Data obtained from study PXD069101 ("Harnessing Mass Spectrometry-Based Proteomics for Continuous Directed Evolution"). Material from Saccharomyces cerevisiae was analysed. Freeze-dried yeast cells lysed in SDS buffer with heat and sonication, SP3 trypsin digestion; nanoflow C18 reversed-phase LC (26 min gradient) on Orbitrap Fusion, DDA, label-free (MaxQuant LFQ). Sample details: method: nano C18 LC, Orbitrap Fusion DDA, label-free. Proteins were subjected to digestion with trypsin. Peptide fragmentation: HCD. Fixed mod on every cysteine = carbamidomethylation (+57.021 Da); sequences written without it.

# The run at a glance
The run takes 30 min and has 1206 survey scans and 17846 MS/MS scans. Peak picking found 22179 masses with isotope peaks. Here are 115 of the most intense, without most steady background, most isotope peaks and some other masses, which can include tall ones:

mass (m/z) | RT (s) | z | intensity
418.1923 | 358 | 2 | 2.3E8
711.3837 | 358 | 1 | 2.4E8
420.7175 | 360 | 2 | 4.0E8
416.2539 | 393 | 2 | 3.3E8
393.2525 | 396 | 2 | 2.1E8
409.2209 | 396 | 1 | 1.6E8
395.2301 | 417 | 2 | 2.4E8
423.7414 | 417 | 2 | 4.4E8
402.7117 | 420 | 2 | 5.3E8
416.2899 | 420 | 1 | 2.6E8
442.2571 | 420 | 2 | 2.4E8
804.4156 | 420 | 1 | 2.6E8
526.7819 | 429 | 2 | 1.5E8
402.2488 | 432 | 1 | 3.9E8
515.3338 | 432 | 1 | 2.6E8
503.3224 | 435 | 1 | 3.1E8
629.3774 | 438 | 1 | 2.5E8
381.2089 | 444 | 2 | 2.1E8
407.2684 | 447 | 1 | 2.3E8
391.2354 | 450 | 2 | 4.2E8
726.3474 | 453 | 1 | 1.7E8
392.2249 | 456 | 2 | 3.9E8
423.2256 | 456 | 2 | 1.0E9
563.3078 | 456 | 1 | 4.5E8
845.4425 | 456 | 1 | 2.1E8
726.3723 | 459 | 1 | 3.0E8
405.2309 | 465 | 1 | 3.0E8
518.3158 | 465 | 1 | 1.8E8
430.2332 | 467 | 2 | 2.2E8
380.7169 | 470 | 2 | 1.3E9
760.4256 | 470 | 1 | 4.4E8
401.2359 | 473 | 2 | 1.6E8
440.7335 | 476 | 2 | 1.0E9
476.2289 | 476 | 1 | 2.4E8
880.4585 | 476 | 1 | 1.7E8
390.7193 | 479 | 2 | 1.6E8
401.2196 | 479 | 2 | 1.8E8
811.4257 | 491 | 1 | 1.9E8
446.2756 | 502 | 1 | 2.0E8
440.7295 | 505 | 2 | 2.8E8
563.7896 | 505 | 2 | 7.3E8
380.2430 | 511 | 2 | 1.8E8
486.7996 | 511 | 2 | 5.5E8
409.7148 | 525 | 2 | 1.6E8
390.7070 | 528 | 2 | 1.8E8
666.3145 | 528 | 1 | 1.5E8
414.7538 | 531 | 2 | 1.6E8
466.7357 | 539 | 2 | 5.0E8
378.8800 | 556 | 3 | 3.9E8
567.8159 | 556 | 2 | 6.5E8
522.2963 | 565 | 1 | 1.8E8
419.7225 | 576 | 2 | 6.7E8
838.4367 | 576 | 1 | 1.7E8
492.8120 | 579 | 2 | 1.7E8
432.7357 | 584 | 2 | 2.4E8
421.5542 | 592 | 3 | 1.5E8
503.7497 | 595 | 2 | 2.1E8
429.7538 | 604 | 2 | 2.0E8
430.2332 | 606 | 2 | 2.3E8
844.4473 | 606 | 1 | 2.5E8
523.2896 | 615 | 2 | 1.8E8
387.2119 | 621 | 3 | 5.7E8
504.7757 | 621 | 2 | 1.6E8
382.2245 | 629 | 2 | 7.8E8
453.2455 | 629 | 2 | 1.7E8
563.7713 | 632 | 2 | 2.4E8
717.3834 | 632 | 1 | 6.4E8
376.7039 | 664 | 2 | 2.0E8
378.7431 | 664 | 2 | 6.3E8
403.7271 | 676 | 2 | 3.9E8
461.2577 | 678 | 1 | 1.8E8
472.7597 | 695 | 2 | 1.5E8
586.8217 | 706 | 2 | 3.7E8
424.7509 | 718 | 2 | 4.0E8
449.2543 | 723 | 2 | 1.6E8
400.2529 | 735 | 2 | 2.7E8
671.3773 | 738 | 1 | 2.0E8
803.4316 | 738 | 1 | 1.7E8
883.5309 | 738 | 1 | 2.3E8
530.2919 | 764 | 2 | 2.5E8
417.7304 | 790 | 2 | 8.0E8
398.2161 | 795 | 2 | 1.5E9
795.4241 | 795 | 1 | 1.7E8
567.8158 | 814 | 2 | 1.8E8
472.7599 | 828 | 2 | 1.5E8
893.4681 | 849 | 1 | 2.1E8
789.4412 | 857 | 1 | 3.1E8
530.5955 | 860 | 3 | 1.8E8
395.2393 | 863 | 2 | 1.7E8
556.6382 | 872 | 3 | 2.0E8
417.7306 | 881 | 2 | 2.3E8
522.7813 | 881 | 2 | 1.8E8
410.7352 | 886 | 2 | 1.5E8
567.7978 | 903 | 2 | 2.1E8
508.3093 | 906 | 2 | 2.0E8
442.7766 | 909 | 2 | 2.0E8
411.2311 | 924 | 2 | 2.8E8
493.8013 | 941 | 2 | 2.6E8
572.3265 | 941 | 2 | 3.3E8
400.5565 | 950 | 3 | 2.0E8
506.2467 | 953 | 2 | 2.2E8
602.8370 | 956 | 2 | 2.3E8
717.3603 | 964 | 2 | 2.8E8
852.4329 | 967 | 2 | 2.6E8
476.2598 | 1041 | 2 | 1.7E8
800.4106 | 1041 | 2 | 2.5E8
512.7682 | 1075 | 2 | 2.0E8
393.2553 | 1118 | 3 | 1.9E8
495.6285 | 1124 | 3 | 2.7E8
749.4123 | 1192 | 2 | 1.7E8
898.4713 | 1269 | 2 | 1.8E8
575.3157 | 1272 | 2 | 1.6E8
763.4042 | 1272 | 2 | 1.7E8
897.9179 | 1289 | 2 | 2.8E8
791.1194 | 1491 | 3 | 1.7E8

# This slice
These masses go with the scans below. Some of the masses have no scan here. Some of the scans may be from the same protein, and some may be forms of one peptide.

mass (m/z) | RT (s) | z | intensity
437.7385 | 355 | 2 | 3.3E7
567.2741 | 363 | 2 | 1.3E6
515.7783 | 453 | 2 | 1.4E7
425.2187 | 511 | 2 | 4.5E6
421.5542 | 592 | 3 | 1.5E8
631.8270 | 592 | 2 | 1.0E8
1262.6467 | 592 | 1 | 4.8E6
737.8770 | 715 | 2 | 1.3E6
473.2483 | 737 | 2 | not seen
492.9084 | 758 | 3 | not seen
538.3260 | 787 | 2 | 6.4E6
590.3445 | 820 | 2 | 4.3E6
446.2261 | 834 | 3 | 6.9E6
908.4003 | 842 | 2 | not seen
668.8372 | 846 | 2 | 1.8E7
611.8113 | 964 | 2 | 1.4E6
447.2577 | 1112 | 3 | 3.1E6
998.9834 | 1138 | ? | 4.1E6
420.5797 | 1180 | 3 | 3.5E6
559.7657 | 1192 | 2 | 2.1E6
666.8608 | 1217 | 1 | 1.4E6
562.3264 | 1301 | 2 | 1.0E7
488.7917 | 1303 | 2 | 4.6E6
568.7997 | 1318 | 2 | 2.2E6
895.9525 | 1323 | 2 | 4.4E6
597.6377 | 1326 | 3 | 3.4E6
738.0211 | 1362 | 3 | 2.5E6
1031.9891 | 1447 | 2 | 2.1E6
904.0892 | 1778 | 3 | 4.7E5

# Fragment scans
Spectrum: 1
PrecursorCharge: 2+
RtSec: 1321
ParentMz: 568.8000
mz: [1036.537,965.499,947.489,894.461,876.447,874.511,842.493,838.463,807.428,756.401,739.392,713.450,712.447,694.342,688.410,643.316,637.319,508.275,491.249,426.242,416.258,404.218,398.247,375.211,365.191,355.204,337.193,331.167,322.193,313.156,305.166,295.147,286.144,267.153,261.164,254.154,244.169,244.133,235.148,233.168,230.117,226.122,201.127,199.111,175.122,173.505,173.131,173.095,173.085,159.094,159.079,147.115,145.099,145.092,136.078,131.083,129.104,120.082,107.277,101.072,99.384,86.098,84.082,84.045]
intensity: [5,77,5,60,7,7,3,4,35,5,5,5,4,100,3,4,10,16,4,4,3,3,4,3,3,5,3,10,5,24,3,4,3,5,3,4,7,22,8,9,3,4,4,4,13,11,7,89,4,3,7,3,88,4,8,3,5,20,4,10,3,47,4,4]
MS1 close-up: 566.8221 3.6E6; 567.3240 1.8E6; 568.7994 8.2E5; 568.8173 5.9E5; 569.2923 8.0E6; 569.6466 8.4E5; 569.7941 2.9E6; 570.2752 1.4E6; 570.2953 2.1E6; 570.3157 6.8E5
Ranked matches: {"IFEMQLMPK": "60%", "something unlisted": "40%"}
Source protein: 20S rRNA accumulation protein 4 (TSR4, P25040), if the peptide is right
Fragment matches: 147.115 -> y1, 244.169 -> y2, 375.211 -> y3, 876.447 -> y7, 261.164 -> b2, 129.104 -> y1-18, 233.168 -> a2, 84.045 -> immonium E-18, 84.082 -> immonium K-17, 86.098 -> immonium L/I, 101.072 -> immonium Q, 120.082 -> immonium F

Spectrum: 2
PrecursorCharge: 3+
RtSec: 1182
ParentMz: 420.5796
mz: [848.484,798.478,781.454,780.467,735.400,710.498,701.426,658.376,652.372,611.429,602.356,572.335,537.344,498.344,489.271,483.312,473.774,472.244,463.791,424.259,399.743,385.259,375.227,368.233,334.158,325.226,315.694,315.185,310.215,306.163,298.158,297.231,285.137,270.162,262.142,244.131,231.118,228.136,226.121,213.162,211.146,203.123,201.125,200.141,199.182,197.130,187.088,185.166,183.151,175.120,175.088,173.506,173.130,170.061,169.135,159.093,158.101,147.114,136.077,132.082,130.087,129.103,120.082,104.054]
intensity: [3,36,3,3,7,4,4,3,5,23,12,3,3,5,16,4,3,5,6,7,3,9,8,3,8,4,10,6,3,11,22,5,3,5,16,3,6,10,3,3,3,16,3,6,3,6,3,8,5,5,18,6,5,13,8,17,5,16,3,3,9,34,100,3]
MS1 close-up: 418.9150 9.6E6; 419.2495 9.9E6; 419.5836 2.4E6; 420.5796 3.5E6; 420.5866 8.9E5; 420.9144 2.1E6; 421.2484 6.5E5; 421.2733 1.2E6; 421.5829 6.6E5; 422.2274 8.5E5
Ranked matches: {"FWKPVLNLDK": "99%"}
Source protein: Large ribosomal subunit protein uL15 (RPL28, P02406)
Fragment matches: 147.114 -> y1, 262.142 -> y2, 375.227 -> y3, 489.271 -> y4, 602.356 -> y5, 701.426 -> y6, 798.478 -> y7, 399.743 -> y7^2, 463.791 -> y8^2, 334.158 -> b2, 658.376 -> b5, 129.103 -> y1-18, 130.087 -> y1-17, 244.131 -> y2-18, 472.244 -> y4-17, 780.467 -> y7-18, 781.454 -> y7-17, 306.163 -> a2, 169.135 -> internal PV-28, 185.166 -> internal VL-28, 197.130 -> internal PV, 200.141 -> internal LN-28, 213.162 -> internal VL, 228.136 -> internal LN, 310.215 -> internal PVL, 315.185 -> internal WK, 325.226 -> internal KPV, 424.259 -> internal PVLN, 537.344 -> internal PVLNL, 652.372 -> internal PVLNLD, 120.082 -> immonium F, 159.093 -> immonium W

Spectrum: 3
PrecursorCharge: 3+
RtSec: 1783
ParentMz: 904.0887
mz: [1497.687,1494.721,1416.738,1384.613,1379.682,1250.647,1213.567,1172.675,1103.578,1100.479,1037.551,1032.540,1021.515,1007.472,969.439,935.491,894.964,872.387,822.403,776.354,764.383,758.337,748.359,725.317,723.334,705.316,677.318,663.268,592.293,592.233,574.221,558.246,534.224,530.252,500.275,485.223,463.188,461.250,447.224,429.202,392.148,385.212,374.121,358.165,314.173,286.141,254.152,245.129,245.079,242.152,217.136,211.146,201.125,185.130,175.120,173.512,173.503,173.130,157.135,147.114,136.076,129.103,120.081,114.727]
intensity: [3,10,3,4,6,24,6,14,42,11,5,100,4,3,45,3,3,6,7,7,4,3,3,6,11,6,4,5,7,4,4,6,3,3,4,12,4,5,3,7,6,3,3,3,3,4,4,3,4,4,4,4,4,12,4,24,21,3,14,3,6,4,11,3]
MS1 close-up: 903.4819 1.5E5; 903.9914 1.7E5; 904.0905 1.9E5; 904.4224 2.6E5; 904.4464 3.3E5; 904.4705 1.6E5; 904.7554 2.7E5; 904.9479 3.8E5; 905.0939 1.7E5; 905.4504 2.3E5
Ranked matches: {"GDLGGFYTVDQSSGILMPFYDEGNK": "90%"}
Source protein: Coronin-like protein (CRN1, Q06440)
Fragment matches: 147.114 -> y1, 447.224 -> y4, 725.317 -> y6, 872.387 -> y7, 969.439 -> y8, 485.223 -> y8^2, 1100.479 -> y9, 1213.567 -> y10, 286.141 -> b3, 1384.613 -> b14, 1497.687 -> b15, 129.103 -> y1-18, 120.081 -> immonium F, 136.076 -> immonium Y

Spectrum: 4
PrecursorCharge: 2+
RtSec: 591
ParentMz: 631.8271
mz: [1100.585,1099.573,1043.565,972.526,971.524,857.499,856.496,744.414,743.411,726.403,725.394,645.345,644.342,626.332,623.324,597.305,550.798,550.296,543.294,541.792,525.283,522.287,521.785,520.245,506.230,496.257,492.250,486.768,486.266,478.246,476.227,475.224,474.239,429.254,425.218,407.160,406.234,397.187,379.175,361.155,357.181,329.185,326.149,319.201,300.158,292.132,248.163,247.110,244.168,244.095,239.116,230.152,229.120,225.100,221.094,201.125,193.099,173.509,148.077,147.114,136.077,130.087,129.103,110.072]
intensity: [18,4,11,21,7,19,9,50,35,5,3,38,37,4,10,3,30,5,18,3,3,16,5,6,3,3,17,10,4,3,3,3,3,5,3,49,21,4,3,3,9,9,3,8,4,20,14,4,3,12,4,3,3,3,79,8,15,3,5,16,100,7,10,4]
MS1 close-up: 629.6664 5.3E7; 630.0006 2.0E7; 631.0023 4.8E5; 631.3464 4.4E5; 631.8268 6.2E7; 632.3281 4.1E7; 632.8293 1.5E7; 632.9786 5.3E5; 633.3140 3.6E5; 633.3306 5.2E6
Ranked matches: {"YGADIVTHSATK": "99%"}
Source protein: Homocysteine/cysteine synthase (MET17, P06106)
Fragment matches: 147.114 -> y1, 248.163 -> y2, 319.201 -> y3, 406.234 -> y4, 543.294 -> y5, 644.342 -> y6, 743.411 -> y7, 856.496 -> y8, 971.524 -> y9, 486.266 -> y9^2, 521.785 -> y10^2, 550.296 -> y11^2, 221.094 -> b2, 292.132 -> b3, 407.160 -> b4, 520.245 -> b5, 129.103 -> y1-18, 130.087 -> y1-17, 230.152 -> y2-18, 525.283 -> y5-18, 626.332 -> y6-18, 725.394 -> y7-18, 193.099 -> a2, 492.250 -> a5, 201.125 -> internal VT, 225.100 -> internal HS, 229.120 -> internal DI, 239.116 -> internal TH, 244.095 -> internal GAD, 300.158 -> internal ADI, 326.149 -> internal THS, 357.181 -> internal GADI, 397.187 -> internal THSA, 425.218 -> internal VTHS, 110.072 -> immonium H, 136.077 -> immonium Y

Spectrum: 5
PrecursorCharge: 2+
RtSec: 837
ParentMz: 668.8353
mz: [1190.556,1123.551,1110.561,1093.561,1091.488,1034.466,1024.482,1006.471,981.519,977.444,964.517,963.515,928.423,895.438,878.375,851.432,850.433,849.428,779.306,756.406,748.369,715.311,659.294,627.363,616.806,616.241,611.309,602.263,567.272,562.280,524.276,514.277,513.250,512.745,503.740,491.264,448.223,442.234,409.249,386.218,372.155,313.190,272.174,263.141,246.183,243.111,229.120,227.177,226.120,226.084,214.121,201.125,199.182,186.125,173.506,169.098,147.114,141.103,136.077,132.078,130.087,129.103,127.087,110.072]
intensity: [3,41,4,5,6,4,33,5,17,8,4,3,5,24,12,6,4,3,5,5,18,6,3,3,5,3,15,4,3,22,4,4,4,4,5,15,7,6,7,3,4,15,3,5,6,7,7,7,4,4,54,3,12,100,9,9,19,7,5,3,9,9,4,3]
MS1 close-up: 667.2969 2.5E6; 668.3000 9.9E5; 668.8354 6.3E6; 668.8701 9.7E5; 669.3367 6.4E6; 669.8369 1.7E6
Ranked matches: {"NVVEFHSDYVK": "99%"}
Source protein: Pyruvate decarboxylase isozyme 3 (PDC6, P26263)
Fragment matches: 147.114 -> y1, 246.183 -> y2, 409.249 -> y3, 524.276 -> y4, 611.309 -> y5, 748.369 -> y6, 895.438 -> y7, 448.223 -> y7^2, 1024.482 -> y8, 512.745 -> y8^2, 1123.551 -> y9, 562.280 -> y9^2, 214.121 -> b2, 313.190 -> b3, 442.234 -> b4, 928.423 -> b8, 1091.488 -> b9, 1190.556 -> b10, 129.103 -> y1-18, 130.087 -> y1-17, 1006.471 -> y8-18, 503.740 -> y8-18^2, 186.125 -> a2, 201.125 -> internal VE-28, 229.120 -> internal VE, 263.141 -> internal YV, 513.250 -> internal VEFH, 110.072 -> immonium H, 136.077 -> immonium Y

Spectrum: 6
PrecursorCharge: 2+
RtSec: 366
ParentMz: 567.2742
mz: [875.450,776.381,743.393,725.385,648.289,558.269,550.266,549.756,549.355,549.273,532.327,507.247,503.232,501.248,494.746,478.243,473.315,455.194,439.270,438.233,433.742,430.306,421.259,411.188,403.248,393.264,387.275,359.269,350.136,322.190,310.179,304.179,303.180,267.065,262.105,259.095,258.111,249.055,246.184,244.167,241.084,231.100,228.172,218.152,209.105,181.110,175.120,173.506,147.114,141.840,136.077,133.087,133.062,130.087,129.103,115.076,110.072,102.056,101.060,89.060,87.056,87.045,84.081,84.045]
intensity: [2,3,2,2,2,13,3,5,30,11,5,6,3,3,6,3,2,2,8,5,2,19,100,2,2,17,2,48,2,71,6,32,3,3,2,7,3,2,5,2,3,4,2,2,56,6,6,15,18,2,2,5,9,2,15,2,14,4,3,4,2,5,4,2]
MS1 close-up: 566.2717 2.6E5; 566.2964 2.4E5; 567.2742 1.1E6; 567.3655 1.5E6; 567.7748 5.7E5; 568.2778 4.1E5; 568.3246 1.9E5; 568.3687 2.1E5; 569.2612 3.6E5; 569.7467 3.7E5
Ranked matches: {"EEVKKEEEN": "90%"}
Source protein: Lysine--tRNA ligase, cytoplasmic (KRS1, P15180)
Fragment matches: 133.062 -> y1, 262.105 -> y2, 648.289 -> y5, 776.381 -> y6, 875.450 -> y7, 438.233 -> y7^2, 259.095 -> b2, 743.393 -> b6, 501.248 -> b8^2, 241.084 -> b2-18, 725.385 -> b6-18, 102.056 -> a1, 231.100 -> a2, 558.269 -> p-18^2, 84.045 -> immonium E-18, 84.081 -> immonium K-17, 87.056 -> immonium N

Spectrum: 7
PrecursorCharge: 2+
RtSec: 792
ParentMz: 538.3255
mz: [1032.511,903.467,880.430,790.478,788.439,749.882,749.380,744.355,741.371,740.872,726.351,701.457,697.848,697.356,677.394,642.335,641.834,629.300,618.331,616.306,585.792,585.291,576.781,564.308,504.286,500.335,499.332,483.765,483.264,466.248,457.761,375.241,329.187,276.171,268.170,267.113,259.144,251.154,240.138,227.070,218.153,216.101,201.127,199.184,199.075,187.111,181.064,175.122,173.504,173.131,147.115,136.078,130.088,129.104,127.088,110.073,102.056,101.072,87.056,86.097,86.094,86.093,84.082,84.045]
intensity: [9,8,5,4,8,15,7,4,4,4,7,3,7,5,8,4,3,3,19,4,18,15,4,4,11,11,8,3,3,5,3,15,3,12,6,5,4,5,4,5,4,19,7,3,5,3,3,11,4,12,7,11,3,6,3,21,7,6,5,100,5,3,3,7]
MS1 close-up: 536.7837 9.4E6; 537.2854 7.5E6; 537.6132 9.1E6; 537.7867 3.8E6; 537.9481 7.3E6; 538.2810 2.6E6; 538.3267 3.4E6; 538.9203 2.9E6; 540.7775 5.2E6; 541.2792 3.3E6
Ranked matches: {"ATLILASSTAK": "85%", "something unlisted": "15%"}
Source protein: Dolichyl-diphosphooligosaccharide--protein glycosyltransferase subunit SWP1 (SWP1, Q02795)
Fragment matches: 147.115 -> y1, 218.153 -> y2, 564.308 -> y6, 677.394 -> y7, 790.478 -> y8, 129.104 -> y1-18, 130.088 -> y1-17, 201.127 -> y2-17, 268.170 -> b3-18, 84.082 -> immonium K-17, 86.097 -> immonium L/I

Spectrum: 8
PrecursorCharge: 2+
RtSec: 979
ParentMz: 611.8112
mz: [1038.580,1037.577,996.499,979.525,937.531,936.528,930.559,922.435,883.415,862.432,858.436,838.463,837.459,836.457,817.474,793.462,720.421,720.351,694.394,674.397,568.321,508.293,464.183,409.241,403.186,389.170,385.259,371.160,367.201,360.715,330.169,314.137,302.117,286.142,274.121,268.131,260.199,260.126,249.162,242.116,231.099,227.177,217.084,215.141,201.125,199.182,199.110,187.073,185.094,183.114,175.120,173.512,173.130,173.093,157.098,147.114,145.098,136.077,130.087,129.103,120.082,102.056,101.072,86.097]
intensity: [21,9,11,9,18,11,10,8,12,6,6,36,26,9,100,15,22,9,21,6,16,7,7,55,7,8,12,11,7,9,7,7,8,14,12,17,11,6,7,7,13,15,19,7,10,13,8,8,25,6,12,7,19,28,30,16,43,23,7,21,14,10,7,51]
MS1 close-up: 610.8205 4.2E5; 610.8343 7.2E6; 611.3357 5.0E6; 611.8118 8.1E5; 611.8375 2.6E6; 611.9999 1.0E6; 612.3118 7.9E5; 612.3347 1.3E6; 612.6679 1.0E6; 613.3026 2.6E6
Ranked matches: {"GGEGEVSVFVSR": "90%"}
Source protein: Lysine--tRNA ligase, cytoplasmic (KRS1, P15180)
Fragment matches: 175.120 -> y1, 508.293 -> y4, 694.394 -> y6, 793.462 -> y7, 979.525 -> y9, 102.056 -> immonium E, 120.082 -> immonium F

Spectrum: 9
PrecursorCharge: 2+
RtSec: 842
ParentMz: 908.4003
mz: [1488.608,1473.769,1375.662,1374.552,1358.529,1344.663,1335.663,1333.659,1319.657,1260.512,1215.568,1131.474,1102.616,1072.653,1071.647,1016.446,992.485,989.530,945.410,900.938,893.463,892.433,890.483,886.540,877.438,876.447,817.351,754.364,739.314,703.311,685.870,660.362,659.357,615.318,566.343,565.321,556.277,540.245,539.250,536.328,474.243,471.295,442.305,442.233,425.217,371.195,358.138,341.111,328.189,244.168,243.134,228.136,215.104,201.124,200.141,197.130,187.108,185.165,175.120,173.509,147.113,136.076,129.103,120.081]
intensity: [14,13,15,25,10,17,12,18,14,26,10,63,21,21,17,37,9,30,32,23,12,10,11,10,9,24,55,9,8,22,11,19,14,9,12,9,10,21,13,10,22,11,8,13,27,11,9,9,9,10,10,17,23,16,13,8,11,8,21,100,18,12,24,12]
Ranked matches: {"VDLNNEDAQNYDYSR": "99%"}
Source protein: Cystathionine beta-lyase (STR3, P53101)
Fragment matches: 175.120 -> y1, 425.217 -> y3, 540.245 -> y4, 703.311 -> y5, 817.351 -> y6, 945.410 -> y7, 1016.446 -> y8, 1131.474 -> y9, 1260.512 -> y10, 1374.552 -> y11, 1488.608 -> y12, 215.104 -> b2, 328.189 -> b3, 442.233 -> b4, 556.277 -> b5, 539.250 -> b5-17, 187.108 -> a2, 358.138 -> internal NNE, 136.076 -> immonium Y

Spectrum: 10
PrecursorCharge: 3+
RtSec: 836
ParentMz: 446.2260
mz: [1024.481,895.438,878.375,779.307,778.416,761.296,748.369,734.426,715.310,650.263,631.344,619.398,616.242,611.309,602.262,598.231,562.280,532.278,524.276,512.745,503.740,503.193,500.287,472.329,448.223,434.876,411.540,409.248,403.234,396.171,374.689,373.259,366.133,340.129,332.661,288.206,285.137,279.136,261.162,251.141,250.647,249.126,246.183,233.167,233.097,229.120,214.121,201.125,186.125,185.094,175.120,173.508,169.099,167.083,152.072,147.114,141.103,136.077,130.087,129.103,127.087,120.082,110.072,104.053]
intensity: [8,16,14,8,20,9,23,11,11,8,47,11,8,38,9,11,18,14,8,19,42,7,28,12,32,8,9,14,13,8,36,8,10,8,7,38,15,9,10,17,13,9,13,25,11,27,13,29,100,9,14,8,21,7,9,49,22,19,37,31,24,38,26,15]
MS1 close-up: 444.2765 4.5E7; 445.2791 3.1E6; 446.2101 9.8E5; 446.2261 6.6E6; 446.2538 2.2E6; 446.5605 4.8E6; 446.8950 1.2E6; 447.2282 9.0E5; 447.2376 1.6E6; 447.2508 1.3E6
Same neutral mass as scan 5, in a different charge state and at about the same time. Shared peaks include that scan's y4, y5, y6, y7, y7^2, y8, y8^2 and y9^2.
Ranked matches: {"NVVEFHSDYVK": "99%"}
Source protein: Pyruvate decarboxylase isozyme 3 (PDC6, P26263)
Fragment matches: 147.114 -> y1, 246.183 -> y2, 409.248 -> y3, 524.276 -> y4, 611.309 -> y5, 748.369 -> y6, 374.689 -> y6^2, 895.438 -> y7, 448.223 -> y7^2, 1024.481 -> y8, 512.745 -> y8^2, 562.280 -> y9^2, 214.121 -> b2, 129.103 -> y1-18, 130.087 -> y1-17, 503.740 -> y8-18^2, 186.125 -> a2, 201.125 -> internal VE-28, 229.120 -> internal VE, 285.137 -> internal FH, 340.129 -> internal HSD, 366.133 -> internal SDY, 503.193 -> internal HSDY, 110.072 -> immonium H, 120.082 -> immonium F, 136.077 -> immonium Y

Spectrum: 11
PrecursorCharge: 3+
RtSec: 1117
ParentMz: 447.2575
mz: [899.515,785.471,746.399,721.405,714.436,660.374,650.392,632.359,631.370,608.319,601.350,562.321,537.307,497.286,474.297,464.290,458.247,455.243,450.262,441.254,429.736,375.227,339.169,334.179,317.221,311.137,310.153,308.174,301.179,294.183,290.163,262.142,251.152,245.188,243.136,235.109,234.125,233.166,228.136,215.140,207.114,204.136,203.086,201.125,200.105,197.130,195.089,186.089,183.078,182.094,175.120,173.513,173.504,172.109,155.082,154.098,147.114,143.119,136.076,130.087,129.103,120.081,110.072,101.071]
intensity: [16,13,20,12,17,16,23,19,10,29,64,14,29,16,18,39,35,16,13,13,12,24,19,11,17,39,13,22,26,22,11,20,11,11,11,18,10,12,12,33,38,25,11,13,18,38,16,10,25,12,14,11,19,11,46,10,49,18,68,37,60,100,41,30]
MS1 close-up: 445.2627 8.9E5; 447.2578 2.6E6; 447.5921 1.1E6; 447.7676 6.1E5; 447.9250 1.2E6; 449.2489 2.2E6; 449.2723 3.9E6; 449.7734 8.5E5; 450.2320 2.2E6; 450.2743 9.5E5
Ranked matches: {"QAQLNAIHGLFK": "99%"}
Source protein: Alkyl/aryl-sulfatase BDS1 (BDS1, Q08347)
Fragment matches: 147.114 -> y1, 294.183 -> y2, 204.136 -> y3^2, 464.290 -> y4, 601.350 -> y5, 301.179 -> y5^2, 714.436 -> y6, 785.471 -> y7, 899.515 -> y8, 450.262 -> y8^2, 200.105 -> b2, 129.103 -> y1-18, 130.087 -> y1-17, 562.321 -> y10-17^2, 182.094 -> b2-18, 183.078 -> b2-17, 310.153 -> b3-18, 311.137 -> b3-17, 608.319 -> b6-18, 721.405 -> b7-18, 429.736 -> b8-18^2, 458.247 -> b9-18^2, 101.071 -> a1, 172.109 -> a2, 186.089 -> internal NA, 195.089 -> internal HG, 228.136 -> internal LN, 251.152 -> internal IH, 308.174 -> internal IHG, 455.243 -> internal HGLF, 110.072 -> immonium H, 120.081 -> immonium F

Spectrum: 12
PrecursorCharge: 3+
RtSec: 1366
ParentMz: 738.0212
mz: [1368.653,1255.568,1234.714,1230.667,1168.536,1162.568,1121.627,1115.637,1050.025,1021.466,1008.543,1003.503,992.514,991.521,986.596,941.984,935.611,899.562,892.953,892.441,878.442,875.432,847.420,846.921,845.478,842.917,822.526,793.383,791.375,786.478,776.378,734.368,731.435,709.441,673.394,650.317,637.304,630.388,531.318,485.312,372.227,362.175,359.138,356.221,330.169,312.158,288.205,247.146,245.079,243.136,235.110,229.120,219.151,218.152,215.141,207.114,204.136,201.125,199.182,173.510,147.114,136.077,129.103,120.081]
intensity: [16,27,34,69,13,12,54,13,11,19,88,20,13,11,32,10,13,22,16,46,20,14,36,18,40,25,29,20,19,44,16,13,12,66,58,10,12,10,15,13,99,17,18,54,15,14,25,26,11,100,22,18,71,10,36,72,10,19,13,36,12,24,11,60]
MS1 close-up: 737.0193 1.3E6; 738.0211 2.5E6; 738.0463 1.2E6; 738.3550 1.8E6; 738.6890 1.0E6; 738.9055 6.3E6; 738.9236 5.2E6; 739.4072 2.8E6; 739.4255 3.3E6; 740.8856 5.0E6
Ranked matches: {"SFNNGPGAVLSFETGSFEHSK": "99%"}
Source protein: Cystathionine beta-lyase (STR3, P53101)
Fragment matches: 147.114 -> y1, 791.375 -> y7, 1021.466 -> y9, 1168.536 -> y10, 1255.568 -> y11, 1368.653 -> y12, 734.368 -> y13^2, 846.921 -> y16^2, 875.432 -> y17^2, 235.110 -> b2, 129.103 -> y1-18, 207.114 -> a2, 120.081 -> immonium F, 847.420 -> y16^2 isotope

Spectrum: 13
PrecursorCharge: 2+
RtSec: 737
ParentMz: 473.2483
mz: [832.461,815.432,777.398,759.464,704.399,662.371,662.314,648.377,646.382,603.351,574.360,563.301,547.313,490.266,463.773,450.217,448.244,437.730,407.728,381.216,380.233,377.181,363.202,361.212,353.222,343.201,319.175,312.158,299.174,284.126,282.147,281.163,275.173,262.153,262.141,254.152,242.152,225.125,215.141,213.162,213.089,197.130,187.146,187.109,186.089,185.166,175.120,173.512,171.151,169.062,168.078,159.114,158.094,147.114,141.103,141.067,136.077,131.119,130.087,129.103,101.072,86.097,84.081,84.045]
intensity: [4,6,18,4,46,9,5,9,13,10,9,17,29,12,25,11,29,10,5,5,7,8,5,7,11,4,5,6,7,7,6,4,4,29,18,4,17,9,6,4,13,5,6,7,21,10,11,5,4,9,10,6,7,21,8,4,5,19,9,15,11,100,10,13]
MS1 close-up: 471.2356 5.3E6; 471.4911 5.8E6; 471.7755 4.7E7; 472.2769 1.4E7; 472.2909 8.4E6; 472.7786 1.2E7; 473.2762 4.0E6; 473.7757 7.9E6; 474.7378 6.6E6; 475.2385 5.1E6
Ranked matches: {"APDVLMGSR": "99%"}
Source protein: Cyclin-dependent protein kinase PHO85 (PHO85, P17157)
Fragment matches: 175.120 -> y1, 262.153 -> y2, 319.175 -> y3, 450.217 -> y4, 563.301 -> y5, 662.371 -> y6, 777.398 -> y7, 437.730 -> y8^2, 284.126 -> b3, 158.094 -> y1-17, 141.103 -> a2, 312.158 -> internal PDV, 86.097 -> immonium L/I

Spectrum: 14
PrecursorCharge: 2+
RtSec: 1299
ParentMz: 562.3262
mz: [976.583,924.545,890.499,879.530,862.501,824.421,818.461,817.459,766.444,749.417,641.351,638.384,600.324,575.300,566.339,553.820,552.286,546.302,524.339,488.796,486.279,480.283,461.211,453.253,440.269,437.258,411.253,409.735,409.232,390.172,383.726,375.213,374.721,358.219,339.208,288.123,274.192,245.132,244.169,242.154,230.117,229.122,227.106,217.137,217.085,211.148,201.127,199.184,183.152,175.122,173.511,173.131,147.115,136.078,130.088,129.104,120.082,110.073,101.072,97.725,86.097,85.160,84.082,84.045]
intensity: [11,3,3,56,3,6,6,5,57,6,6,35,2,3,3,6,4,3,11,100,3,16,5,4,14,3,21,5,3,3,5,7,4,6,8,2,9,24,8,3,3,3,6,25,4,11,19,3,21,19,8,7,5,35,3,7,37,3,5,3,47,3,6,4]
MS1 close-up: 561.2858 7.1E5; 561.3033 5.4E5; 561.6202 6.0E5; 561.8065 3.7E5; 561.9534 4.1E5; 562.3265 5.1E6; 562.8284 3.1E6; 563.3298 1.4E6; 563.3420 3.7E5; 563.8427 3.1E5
Ranked matches: {"FPLQNIHVR": "99%"}
Source protein: Small ribosomal subunit protein eS1B (RPS1B, P23248) (or a close relative)
Fragment matches: 175.122 -> y1, 274.192 -> y2, 411.253 -> y3, 524.339 -> y4, 638.384 -> y5, 766.444 -> y6, 383.726 -> y6^2, 879.530 -> y7, 440.269 -> y7^2, 976.583 -> y8, 488.796 -> y8^2, 245.132 -> b2, 358.219 -> b3, 486.279 -> b4, 600.324 -> b5, 749.417 -> y6-17, 375.213 -> y6-17^2, 862.501 -> y7-17, 480.283 -> y8-17^2, 217.137 -> a2, 553.820 -> p-17^2, 183.152 -> internal PL-28, 211.148 -> internal PL, 242.154 -> internal LQ, 339.208 -> internal PLQ, 453.253 -> internal PLQN, 566.339 -> internal PLQNI, 84.045 -> immonium Q-17, 86.097 -> immonium L/I, 101.072 -> immonium Q, 110.073 -> immonium H, 120.082 -> immonium F

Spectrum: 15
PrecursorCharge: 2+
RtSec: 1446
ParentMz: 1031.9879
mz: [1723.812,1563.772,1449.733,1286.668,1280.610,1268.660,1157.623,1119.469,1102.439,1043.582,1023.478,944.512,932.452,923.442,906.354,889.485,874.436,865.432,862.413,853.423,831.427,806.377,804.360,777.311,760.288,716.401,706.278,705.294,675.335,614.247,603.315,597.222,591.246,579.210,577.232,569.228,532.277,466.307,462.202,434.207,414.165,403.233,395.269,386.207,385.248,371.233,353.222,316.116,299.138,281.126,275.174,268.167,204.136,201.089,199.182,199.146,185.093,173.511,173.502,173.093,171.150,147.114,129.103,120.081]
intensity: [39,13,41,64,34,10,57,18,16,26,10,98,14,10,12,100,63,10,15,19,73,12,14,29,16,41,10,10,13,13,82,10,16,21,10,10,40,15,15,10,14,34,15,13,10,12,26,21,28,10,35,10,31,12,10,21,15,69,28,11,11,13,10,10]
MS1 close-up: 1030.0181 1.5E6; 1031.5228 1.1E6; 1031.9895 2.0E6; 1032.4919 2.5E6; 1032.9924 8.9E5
Ranked matches: {"AEDPSNYENVIDIAEQAGK": "99%"}
Source protein: Clathrin heavy chain (CHC1, P22137)
Fragment matches: 147.114 -> y1, 204.136 -> y2, 275.174 -> y3, 403.233 -> y4, 532.277 -> y5, 603.315 -> y6, 716.401 -> y7, 831.427 -> y8, 944.512 -> y9, 1043.582 -> y10, 1157.623 -> y11, 1286.668 -> y12, 1449.733 -> y13, 1563.772 -> y14, 874.436 -> y16^2, 201.089 -> b2, 316.116 -> b3, 614.247 -> b6, 777.311 -> b7, 906.354 -> b8, 1119.469 -> b10, 129.103 -> y1-18, 386.207 -> y4-17, 1268.660 -> y12-18, 865.432 -> y16-18^2, 923.442 -> y17-17^2, 597.222 -> b6-17, 760.288 -> b7-17, 1102.439 -> b10-17, 173.093 -> a2, 1023.478 -> p-17^2, 185.093 -> internal PS, 281.126 -> internal PSN-18, 299.138 -> internal PSN, 414.165 -> internal DPSN, 462.202 -> internal PSNY, 591.246 -> internal PSNYE, 705.294 -> internal PSNYEN

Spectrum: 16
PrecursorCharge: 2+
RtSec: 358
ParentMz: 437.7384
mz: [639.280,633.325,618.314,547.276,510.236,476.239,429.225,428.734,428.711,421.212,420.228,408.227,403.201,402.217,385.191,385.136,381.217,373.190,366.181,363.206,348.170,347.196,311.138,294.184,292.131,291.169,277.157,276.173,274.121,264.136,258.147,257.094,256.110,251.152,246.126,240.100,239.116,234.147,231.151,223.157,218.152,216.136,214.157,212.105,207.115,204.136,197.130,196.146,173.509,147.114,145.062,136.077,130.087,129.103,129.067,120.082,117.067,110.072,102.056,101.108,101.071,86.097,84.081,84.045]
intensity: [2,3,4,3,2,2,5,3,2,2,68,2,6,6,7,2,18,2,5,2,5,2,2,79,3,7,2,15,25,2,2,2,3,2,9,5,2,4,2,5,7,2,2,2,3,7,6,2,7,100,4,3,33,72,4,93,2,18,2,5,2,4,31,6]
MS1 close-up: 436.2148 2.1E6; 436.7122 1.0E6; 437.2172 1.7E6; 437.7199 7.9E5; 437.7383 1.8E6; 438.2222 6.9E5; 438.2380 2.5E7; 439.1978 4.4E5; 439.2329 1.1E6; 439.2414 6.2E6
Ranked matches: {"QLNDKEK": "80%", "something unlisted": "20%"}
Source protein: Homocysteine/cysteine synthase (MET17, P06106), if the peptide is right
Fragment matches: 147.114 -> y1, 633.325 -> y5, 129.103 -> y1-18, 130.087 -> y1-17, 258.147 -> y2-18, 101.071 -> a1, 214.157 -> a2, 428.734 -> p-18^2, 429.225 -> p-17^2, 84.045 -> immonium E-18, 84.081 -> immonium K-17, 86.097 -> immonium L/I, 101.108 -> immonium K, 102.056 -> immonium E

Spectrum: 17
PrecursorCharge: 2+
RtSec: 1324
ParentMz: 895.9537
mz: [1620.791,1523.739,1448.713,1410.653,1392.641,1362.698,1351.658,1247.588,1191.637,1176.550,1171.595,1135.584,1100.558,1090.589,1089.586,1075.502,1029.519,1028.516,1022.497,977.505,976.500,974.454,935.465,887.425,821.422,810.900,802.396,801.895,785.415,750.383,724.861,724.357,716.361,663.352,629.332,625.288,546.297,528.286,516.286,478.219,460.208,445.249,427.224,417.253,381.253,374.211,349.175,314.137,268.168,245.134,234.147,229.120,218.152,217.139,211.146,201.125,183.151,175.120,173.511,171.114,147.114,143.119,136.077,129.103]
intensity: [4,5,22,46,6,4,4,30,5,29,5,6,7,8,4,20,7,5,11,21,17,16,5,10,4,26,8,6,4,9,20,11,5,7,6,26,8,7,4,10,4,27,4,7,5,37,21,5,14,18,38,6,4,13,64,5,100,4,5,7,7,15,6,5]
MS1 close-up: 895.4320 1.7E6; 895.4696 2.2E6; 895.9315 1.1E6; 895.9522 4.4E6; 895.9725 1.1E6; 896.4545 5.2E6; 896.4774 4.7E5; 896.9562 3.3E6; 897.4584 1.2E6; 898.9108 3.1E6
Ranked matches: {"AVPIYATTSYVFEN[Deamidated]SK": "99%"}
Source protein: Homocysteine/cysteine synthase (MET17, P06106)
Fragment matches: 147.114 -> y1, 234.147 -> y2, 349.175 -> y3, 478.219 -> y4, 625.288 -> y5, 724.357 -> y6, 887.425 -> y7, 974.454 -> y8, 1075.502 -> y9, 1176.550 -> y10, 1247.588 -> y11, 1410.653 -> y12, 1523.739 -> y13, 1620.791 -> y14, 810.900 -> y14^2, 171.114 -> b2, 268.168 -> b3, 381.253 -> b4, 129.103 -> y1-18, 460.208 -> y4-18, 1392.641 -> y12-18, 801.895 -> y14-18^2, 143.119 -> a2, 183.151 -> internal PI-28, 211.146 -> internal PI, 374.211 -> internal PIY, 445.249 -> internal PIYA, 546.297 -> internal PIYAT, 136.077 -> immonium Y, 802.396 -> y14-18^2 isotope

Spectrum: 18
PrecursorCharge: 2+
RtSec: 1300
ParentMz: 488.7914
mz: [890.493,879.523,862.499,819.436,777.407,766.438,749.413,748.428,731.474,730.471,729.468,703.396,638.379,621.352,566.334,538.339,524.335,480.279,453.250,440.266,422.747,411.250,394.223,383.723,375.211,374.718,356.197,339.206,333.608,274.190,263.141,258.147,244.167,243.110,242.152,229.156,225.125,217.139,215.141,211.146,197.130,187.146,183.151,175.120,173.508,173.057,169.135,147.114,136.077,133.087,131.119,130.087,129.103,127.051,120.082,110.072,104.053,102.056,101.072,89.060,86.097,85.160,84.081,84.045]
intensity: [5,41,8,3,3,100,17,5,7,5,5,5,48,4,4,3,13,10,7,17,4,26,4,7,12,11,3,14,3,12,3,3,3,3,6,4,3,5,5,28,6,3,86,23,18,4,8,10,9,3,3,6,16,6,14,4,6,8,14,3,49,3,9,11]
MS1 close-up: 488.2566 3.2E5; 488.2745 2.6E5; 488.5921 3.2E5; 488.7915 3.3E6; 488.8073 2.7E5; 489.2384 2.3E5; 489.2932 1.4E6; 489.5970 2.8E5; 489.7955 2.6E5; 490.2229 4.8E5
Against scan 14, this peptide measures about 147.07 Da lighter. The peaks in common include scan 14's y2, y3, y4, y5, y6, y6^2, y7 and y7^2. Shifted by that mass: that scan's b3 to 211.146 (b2 here), b4 to 339.206 (b3 here), b5 to 453.250 (b4 here).
Ranked matches: {"PLQNIHVR": "99%"}
Source protein: Small ribosomal subunit protein eS1B (RPS1B, P23248) (or a close relative)
Fragment matches: 175.120 -> y1, 274.190 -> y2, 411.250 -> y3, 524.335 -> y4, 638.379 -> y5, 766.438 -> y6, 383.723 -> y6^2, 879.523 -> y7, 440.266 -> y7^2, 211.146 -> b2, 339.206 -> b3, 453.250 -> b4, 566.334 -> b5, 703.396 -> b6, 394.223 -> y3-17, 621.352 -> y5-17, 749.413 -> y6-17, 375.211 -> y6-17^2, 862.499 -> y7-17, 183.151 -> a2, 538.339 -> a5, 480.279 -> p-17^2, 242.152 -> internal LQ, 243.110 -> internal QN, 356.197 -> internal LQN, 84.045 -> immonium Q-17, 86.097 -> immonium L/I, 101.072 -> immonium Q, 110.072 -> immonium H

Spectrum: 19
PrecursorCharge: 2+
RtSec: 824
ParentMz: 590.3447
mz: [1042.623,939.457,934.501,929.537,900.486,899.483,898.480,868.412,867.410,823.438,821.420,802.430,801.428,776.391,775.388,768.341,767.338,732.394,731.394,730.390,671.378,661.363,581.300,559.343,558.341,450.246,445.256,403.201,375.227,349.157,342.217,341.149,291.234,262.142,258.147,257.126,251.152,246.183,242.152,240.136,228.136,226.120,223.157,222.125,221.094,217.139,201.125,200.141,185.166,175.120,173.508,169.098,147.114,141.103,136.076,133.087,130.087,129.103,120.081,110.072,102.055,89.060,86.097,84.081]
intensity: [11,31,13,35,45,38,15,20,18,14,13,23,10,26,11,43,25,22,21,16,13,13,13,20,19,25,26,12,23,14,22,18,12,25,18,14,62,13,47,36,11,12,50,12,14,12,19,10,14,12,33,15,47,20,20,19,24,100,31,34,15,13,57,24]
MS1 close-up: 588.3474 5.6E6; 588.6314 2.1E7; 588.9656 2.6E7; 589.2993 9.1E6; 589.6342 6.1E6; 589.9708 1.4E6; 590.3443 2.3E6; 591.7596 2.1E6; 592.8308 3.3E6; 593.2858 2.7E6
Ranked matches: {"HLTVSPDAIVK": "99%"}
Source protein: Adenosine kinase (ADO1, P47143)
Fragment matches: 147.114 -> y1, 246.183 -> y2, 929.537 -> y9, 1042.623 -> y10, 251.152 -> b2, 821.420 -> b8, 934.501 -> b9, 129.103 -> y1-18, 130.087 -> y1-17, 223.157 -> a2, 84.081 -> immonium K-17, 86.097 -> immonium L/I, 110.072 -> immonium H

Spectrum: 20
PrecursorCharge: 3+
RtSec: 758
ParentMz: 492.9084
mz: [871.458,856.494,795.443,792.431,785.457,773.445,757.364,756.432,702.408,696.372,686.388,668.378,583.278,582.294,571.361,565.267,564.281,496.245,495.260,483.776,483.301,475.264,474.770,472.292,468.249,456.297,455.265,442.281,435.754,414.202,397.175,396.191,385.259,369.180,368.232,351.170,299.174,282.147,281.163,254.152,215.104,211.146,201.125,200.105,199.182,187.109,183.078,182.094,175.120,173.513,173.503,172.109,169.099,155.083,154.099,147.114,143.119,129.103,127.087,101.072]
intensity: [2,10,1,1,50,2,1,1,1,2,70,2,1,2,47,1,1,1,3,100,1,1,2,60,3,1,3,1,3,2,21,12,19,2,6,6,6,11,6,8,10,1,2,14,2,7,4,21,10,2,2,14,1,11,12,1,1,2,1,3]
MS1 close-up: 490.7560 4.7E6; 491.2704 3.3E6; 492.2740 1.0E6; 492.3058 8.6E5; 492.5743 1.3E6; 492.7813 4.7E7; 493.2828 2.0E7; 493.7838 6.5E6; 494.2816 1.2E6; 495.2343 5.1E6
Ranked matches: no peptide assigned

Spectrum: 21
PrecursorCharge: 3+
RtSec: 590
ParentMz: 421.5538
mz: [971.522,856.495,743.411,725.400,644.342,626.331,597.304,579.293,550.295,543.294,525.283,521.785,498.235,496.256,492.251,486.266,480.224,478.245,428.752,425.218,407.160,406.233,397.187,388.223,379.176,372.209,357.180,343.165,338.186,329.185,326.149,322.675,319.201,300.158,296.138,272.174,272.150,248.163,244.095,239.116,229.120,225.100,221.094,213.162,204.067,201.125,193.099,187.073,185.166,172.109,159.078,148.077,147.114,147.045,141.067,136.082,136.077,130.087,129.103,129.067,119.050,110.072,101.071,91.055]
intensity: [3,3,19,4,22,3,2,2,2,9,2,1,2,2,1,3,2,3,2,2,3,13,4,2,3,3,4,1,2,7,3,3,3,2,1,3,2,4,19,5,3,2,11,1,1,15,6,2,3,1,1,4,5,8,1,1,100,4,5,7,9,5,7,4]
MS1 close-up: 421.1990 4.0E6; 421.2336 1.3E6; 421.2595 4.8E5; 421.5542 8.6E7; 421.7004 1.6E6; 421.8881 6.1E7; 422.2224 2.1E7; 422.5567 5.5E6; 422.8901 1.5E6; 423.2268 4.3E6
The same neutral mass as scan 4, in a different charge state and at about the same time. Recurring here: scan 4's y5, y6, y7, y8, y9, y9^2, y10^2 and y11^2.
Ranked matches: {"YGADIVTHSATK": "99%"}
Source protein: Homocysteine/cysteine synthase (MET17, P06106)
Fragment matches: 147.114 -> y1, 248.163 -> y2, 319.201 -> y3, 406.233 -> y4, 543.294 -> y5, 272.150 -> y5^2, 644.342 -> y6, 322.675 -> y6^2, 743.411 -> y7, 372.209 -> y7^2, 856.495 -> y8, 428.752 -> y8^2, 971.522 -> y9, 486.266 -> y9^2, 521.785 -> y10^2, 550.295 -> y11^2, 221.094 -> b2, 407.160 -> b4, 129.103 -> y1-18, 130.087 -> y1-17, 388.223 -> y4-18, 525.283 -> y5-18, 626.331 -> y6-18, 725.400 -> y7-18, 193.099 -> a2, 101.071 -> internal GA-28, 129.067 -> internal GA, 141.067 -> internal SA-18, 159.078 -> internal SA, 185.166 -> internal IV-28, 187.073 -> internal AD, 201.125 -> internal VT, 213.162 -> internal IV, 225.100 -> internal HS, 229.120 -> internal DI, 239.116 -> internal TH, 244.095 -> internal GAD, 296.138 -> internal HSA, 300.158 -> internal ADI, 326.149 -> internal THS, 338.186 -> internal VTH, 357.180 -> internal GADI, 397.187 -> internal THSA, 425.218 -> internal VTHS, 110.072 -> immonium H, 136.077 -> immonium Y

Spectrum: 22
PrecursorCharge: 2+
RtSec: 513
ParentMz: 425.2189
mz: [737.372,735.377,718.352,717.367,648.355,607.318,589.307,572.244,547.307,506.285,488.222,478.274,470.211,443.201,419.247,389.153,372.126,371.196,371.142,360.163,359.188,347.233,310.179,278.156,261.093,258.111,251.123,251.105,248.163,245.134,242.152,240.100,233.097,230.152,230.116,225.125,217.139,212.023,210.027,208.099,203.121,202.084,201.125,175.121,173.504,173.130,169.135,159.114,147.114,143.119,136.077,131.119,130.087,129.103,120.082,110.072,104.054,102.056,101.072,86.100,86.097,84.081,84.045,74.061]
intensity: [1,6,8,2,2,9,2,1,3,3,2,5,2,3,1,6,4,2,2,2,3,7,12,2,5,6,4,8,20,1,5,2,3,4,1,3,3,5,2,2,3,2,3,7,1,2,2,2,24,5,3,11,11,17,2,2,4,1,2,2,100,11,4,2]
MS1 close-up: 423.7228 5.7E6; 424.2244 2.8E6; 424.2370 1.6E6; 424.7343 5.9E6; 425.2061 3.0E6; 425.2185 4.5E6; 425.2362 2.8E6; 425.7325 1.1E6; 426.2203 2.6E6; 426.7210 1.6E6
Ranked matches: {"SNTGALMR": "95%"}
Source protein: DNA-directed RNA polymerase II subunit RPB1 (RPO21, P04050)
Fragment matches: 175.121 -> y1, 419.247 -> y3, 547.307 -> y5, 648.355 -> y6, 202.084 -> b2, 230.116 -> internal TGA, 74.061 -> immonium T, 86.097 -> immonium L/I, 104.054 -> immonium M
Probably co-isolated: IQEMVTK (2+), giving 147.114 -> y1, 242.152 -> b2, 248.163 -> y2, 347.233 -> y3, 371.196 -> b3, 478.274 -> y4, 607.318 -> y5, 735.377 -> y6

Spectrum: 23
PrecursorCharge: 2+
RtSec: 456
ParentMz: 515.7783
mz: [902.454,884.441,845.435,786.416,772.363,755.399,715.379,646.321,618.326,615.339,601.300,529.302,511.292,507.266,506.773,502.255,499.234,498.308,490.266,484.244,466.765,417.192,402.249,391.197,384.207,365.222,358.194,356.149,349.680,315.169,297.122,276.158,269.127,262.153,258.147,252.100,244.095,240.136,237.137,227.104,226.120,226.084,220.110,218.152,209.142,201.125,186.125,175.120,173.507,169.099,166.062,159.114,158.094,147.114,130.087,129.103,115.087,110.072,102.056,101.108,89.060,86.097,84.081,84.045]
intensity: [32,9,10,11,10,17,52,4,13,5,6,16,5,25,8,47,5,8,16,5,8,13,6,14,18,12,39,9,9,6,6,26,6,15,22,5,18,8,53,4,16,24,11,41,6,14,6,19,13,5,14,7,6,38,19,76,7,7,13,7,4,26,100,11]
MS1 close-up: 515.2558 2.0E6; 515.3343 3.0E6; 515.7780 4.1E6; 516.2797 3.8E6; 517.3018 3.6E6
Ranked matches: {"KGETLPEEK": "99%"}
Source protein: Lysine--tRNA ligase, cytoplasmic (KRS1, P15180)
Fragment matches: 147.114 -> y1, 276.158 -> y2, 502.255 -> y4, 615.339 -> y5, 845.435 -> y7, 902.454 -> y8, 186.125 -> b2, 315.169 -> b3, 529.302 -> b5, 755.399 -> b7, 884.441 -> b8, 129.103 -> y1-18, 130.087 -> y1-17, 258.147 -> y2-18, 484.244 -> y4-18, 169.099 -> b2-17, 511.292 -> b5-18, 101.108 -> a1, 506.773 -> p-18^2, 507.266 -> p-17^2, 356.149 -> internal PEE, 84.045 -> immonium E-18, 84.081 -> immonium K-17, 86.097 -> immonium L/I, 102.056 -> immonium E

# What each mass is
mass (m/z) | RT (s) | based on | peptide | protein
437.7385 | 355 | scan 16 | QLNDKEK (uncertain) | MET17, if the peptide is right
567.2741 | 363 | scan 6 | EEVKKEEEN | KRS1
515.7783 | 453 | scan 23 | KGETLPEEK | KRS1
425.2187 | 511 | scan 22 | SNTGALMR | RPO21
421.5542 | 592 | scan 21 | YGADIVTHSATK | MET17
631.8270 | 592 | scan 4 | YGADIVTHSATK | MET17
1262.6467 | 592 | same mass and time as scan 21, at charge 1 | YGADIVTHSATK | MET17
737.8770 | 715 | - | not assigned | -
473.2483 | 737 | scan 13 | APDVLMGSR | PHO85
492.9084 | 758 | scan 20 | not assigned | -
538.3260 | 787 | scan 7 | ATLILASSTAK | SWP1
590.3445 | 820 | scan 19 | HLTVSPDAIVK | ADO1
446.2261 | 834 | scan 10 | NVVEFHSDYVK | PDC6
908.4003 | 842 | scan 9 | VDLNNEDAQNYDYSR | STR3
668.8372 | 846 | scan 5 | NVVEFHSDYVK | PDC6
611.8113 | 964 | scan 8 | GGEGEVSVFVSR | KRS1
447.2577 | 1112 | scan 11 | QAQLNAIHGLFK | BDS1
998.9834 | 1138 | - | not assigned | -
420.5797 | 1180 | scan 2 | FWKPVLNLDK | RPL28
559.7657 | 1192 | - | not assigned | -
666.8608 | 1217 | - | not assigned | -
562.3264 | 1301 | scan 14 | FPLQNIHVR | RPS1B (or a close relative)
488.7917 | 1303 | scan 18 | PLQNIHVR | RPS1B (or a close relative)
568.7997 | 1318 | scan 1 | IFEMQLMPK (uncertain) | TSR4, if the peptide is right
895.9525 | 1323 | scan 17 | AVPIYATTSYVFEN[Deamidated]SK | MET17
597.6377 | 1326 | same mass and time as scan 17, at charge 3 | AVPIYATTSYVFEN[Deamidated]SK | MET17
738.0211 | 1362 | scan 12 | SFNNGPGAVLSFETGSFEHSK | STR3
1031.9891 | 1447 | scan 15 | AEDPSNYENVIDIAEQAGK | CHC1
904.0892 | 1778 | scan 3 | GDLGGFYTVDQSSGILMPFYDEGNK | CRN1

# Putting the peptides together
- Scans 4, 17 and 21: 2 peptides of Homocysteine/cysteine synthase (MET17, P06106). These scans cover residues 26-41 and 198-209 of its 444 residues. Scan 16 may belong here too.
- Scans 6, 8 and 23: 3 peptides of Lysine--tRNA ligase, cytoplasmic (KRS1, P15180). These scans cover residues 115-123, 194-205 and 583-591 of its 591 residues.
- Scans 9 and 12: 2 peptides of Cystathionine beta-lyase (STR3, P53101). These scans cover residues 35-49 and 314-334 of its 465 residues.
- Scans 14 and 18: 2 peptides of Small ribosomal subunit protein eS1B (RPS1B, P23248). These scans cover residues 205-213 of its 255 residues. Each could also come from a close relative.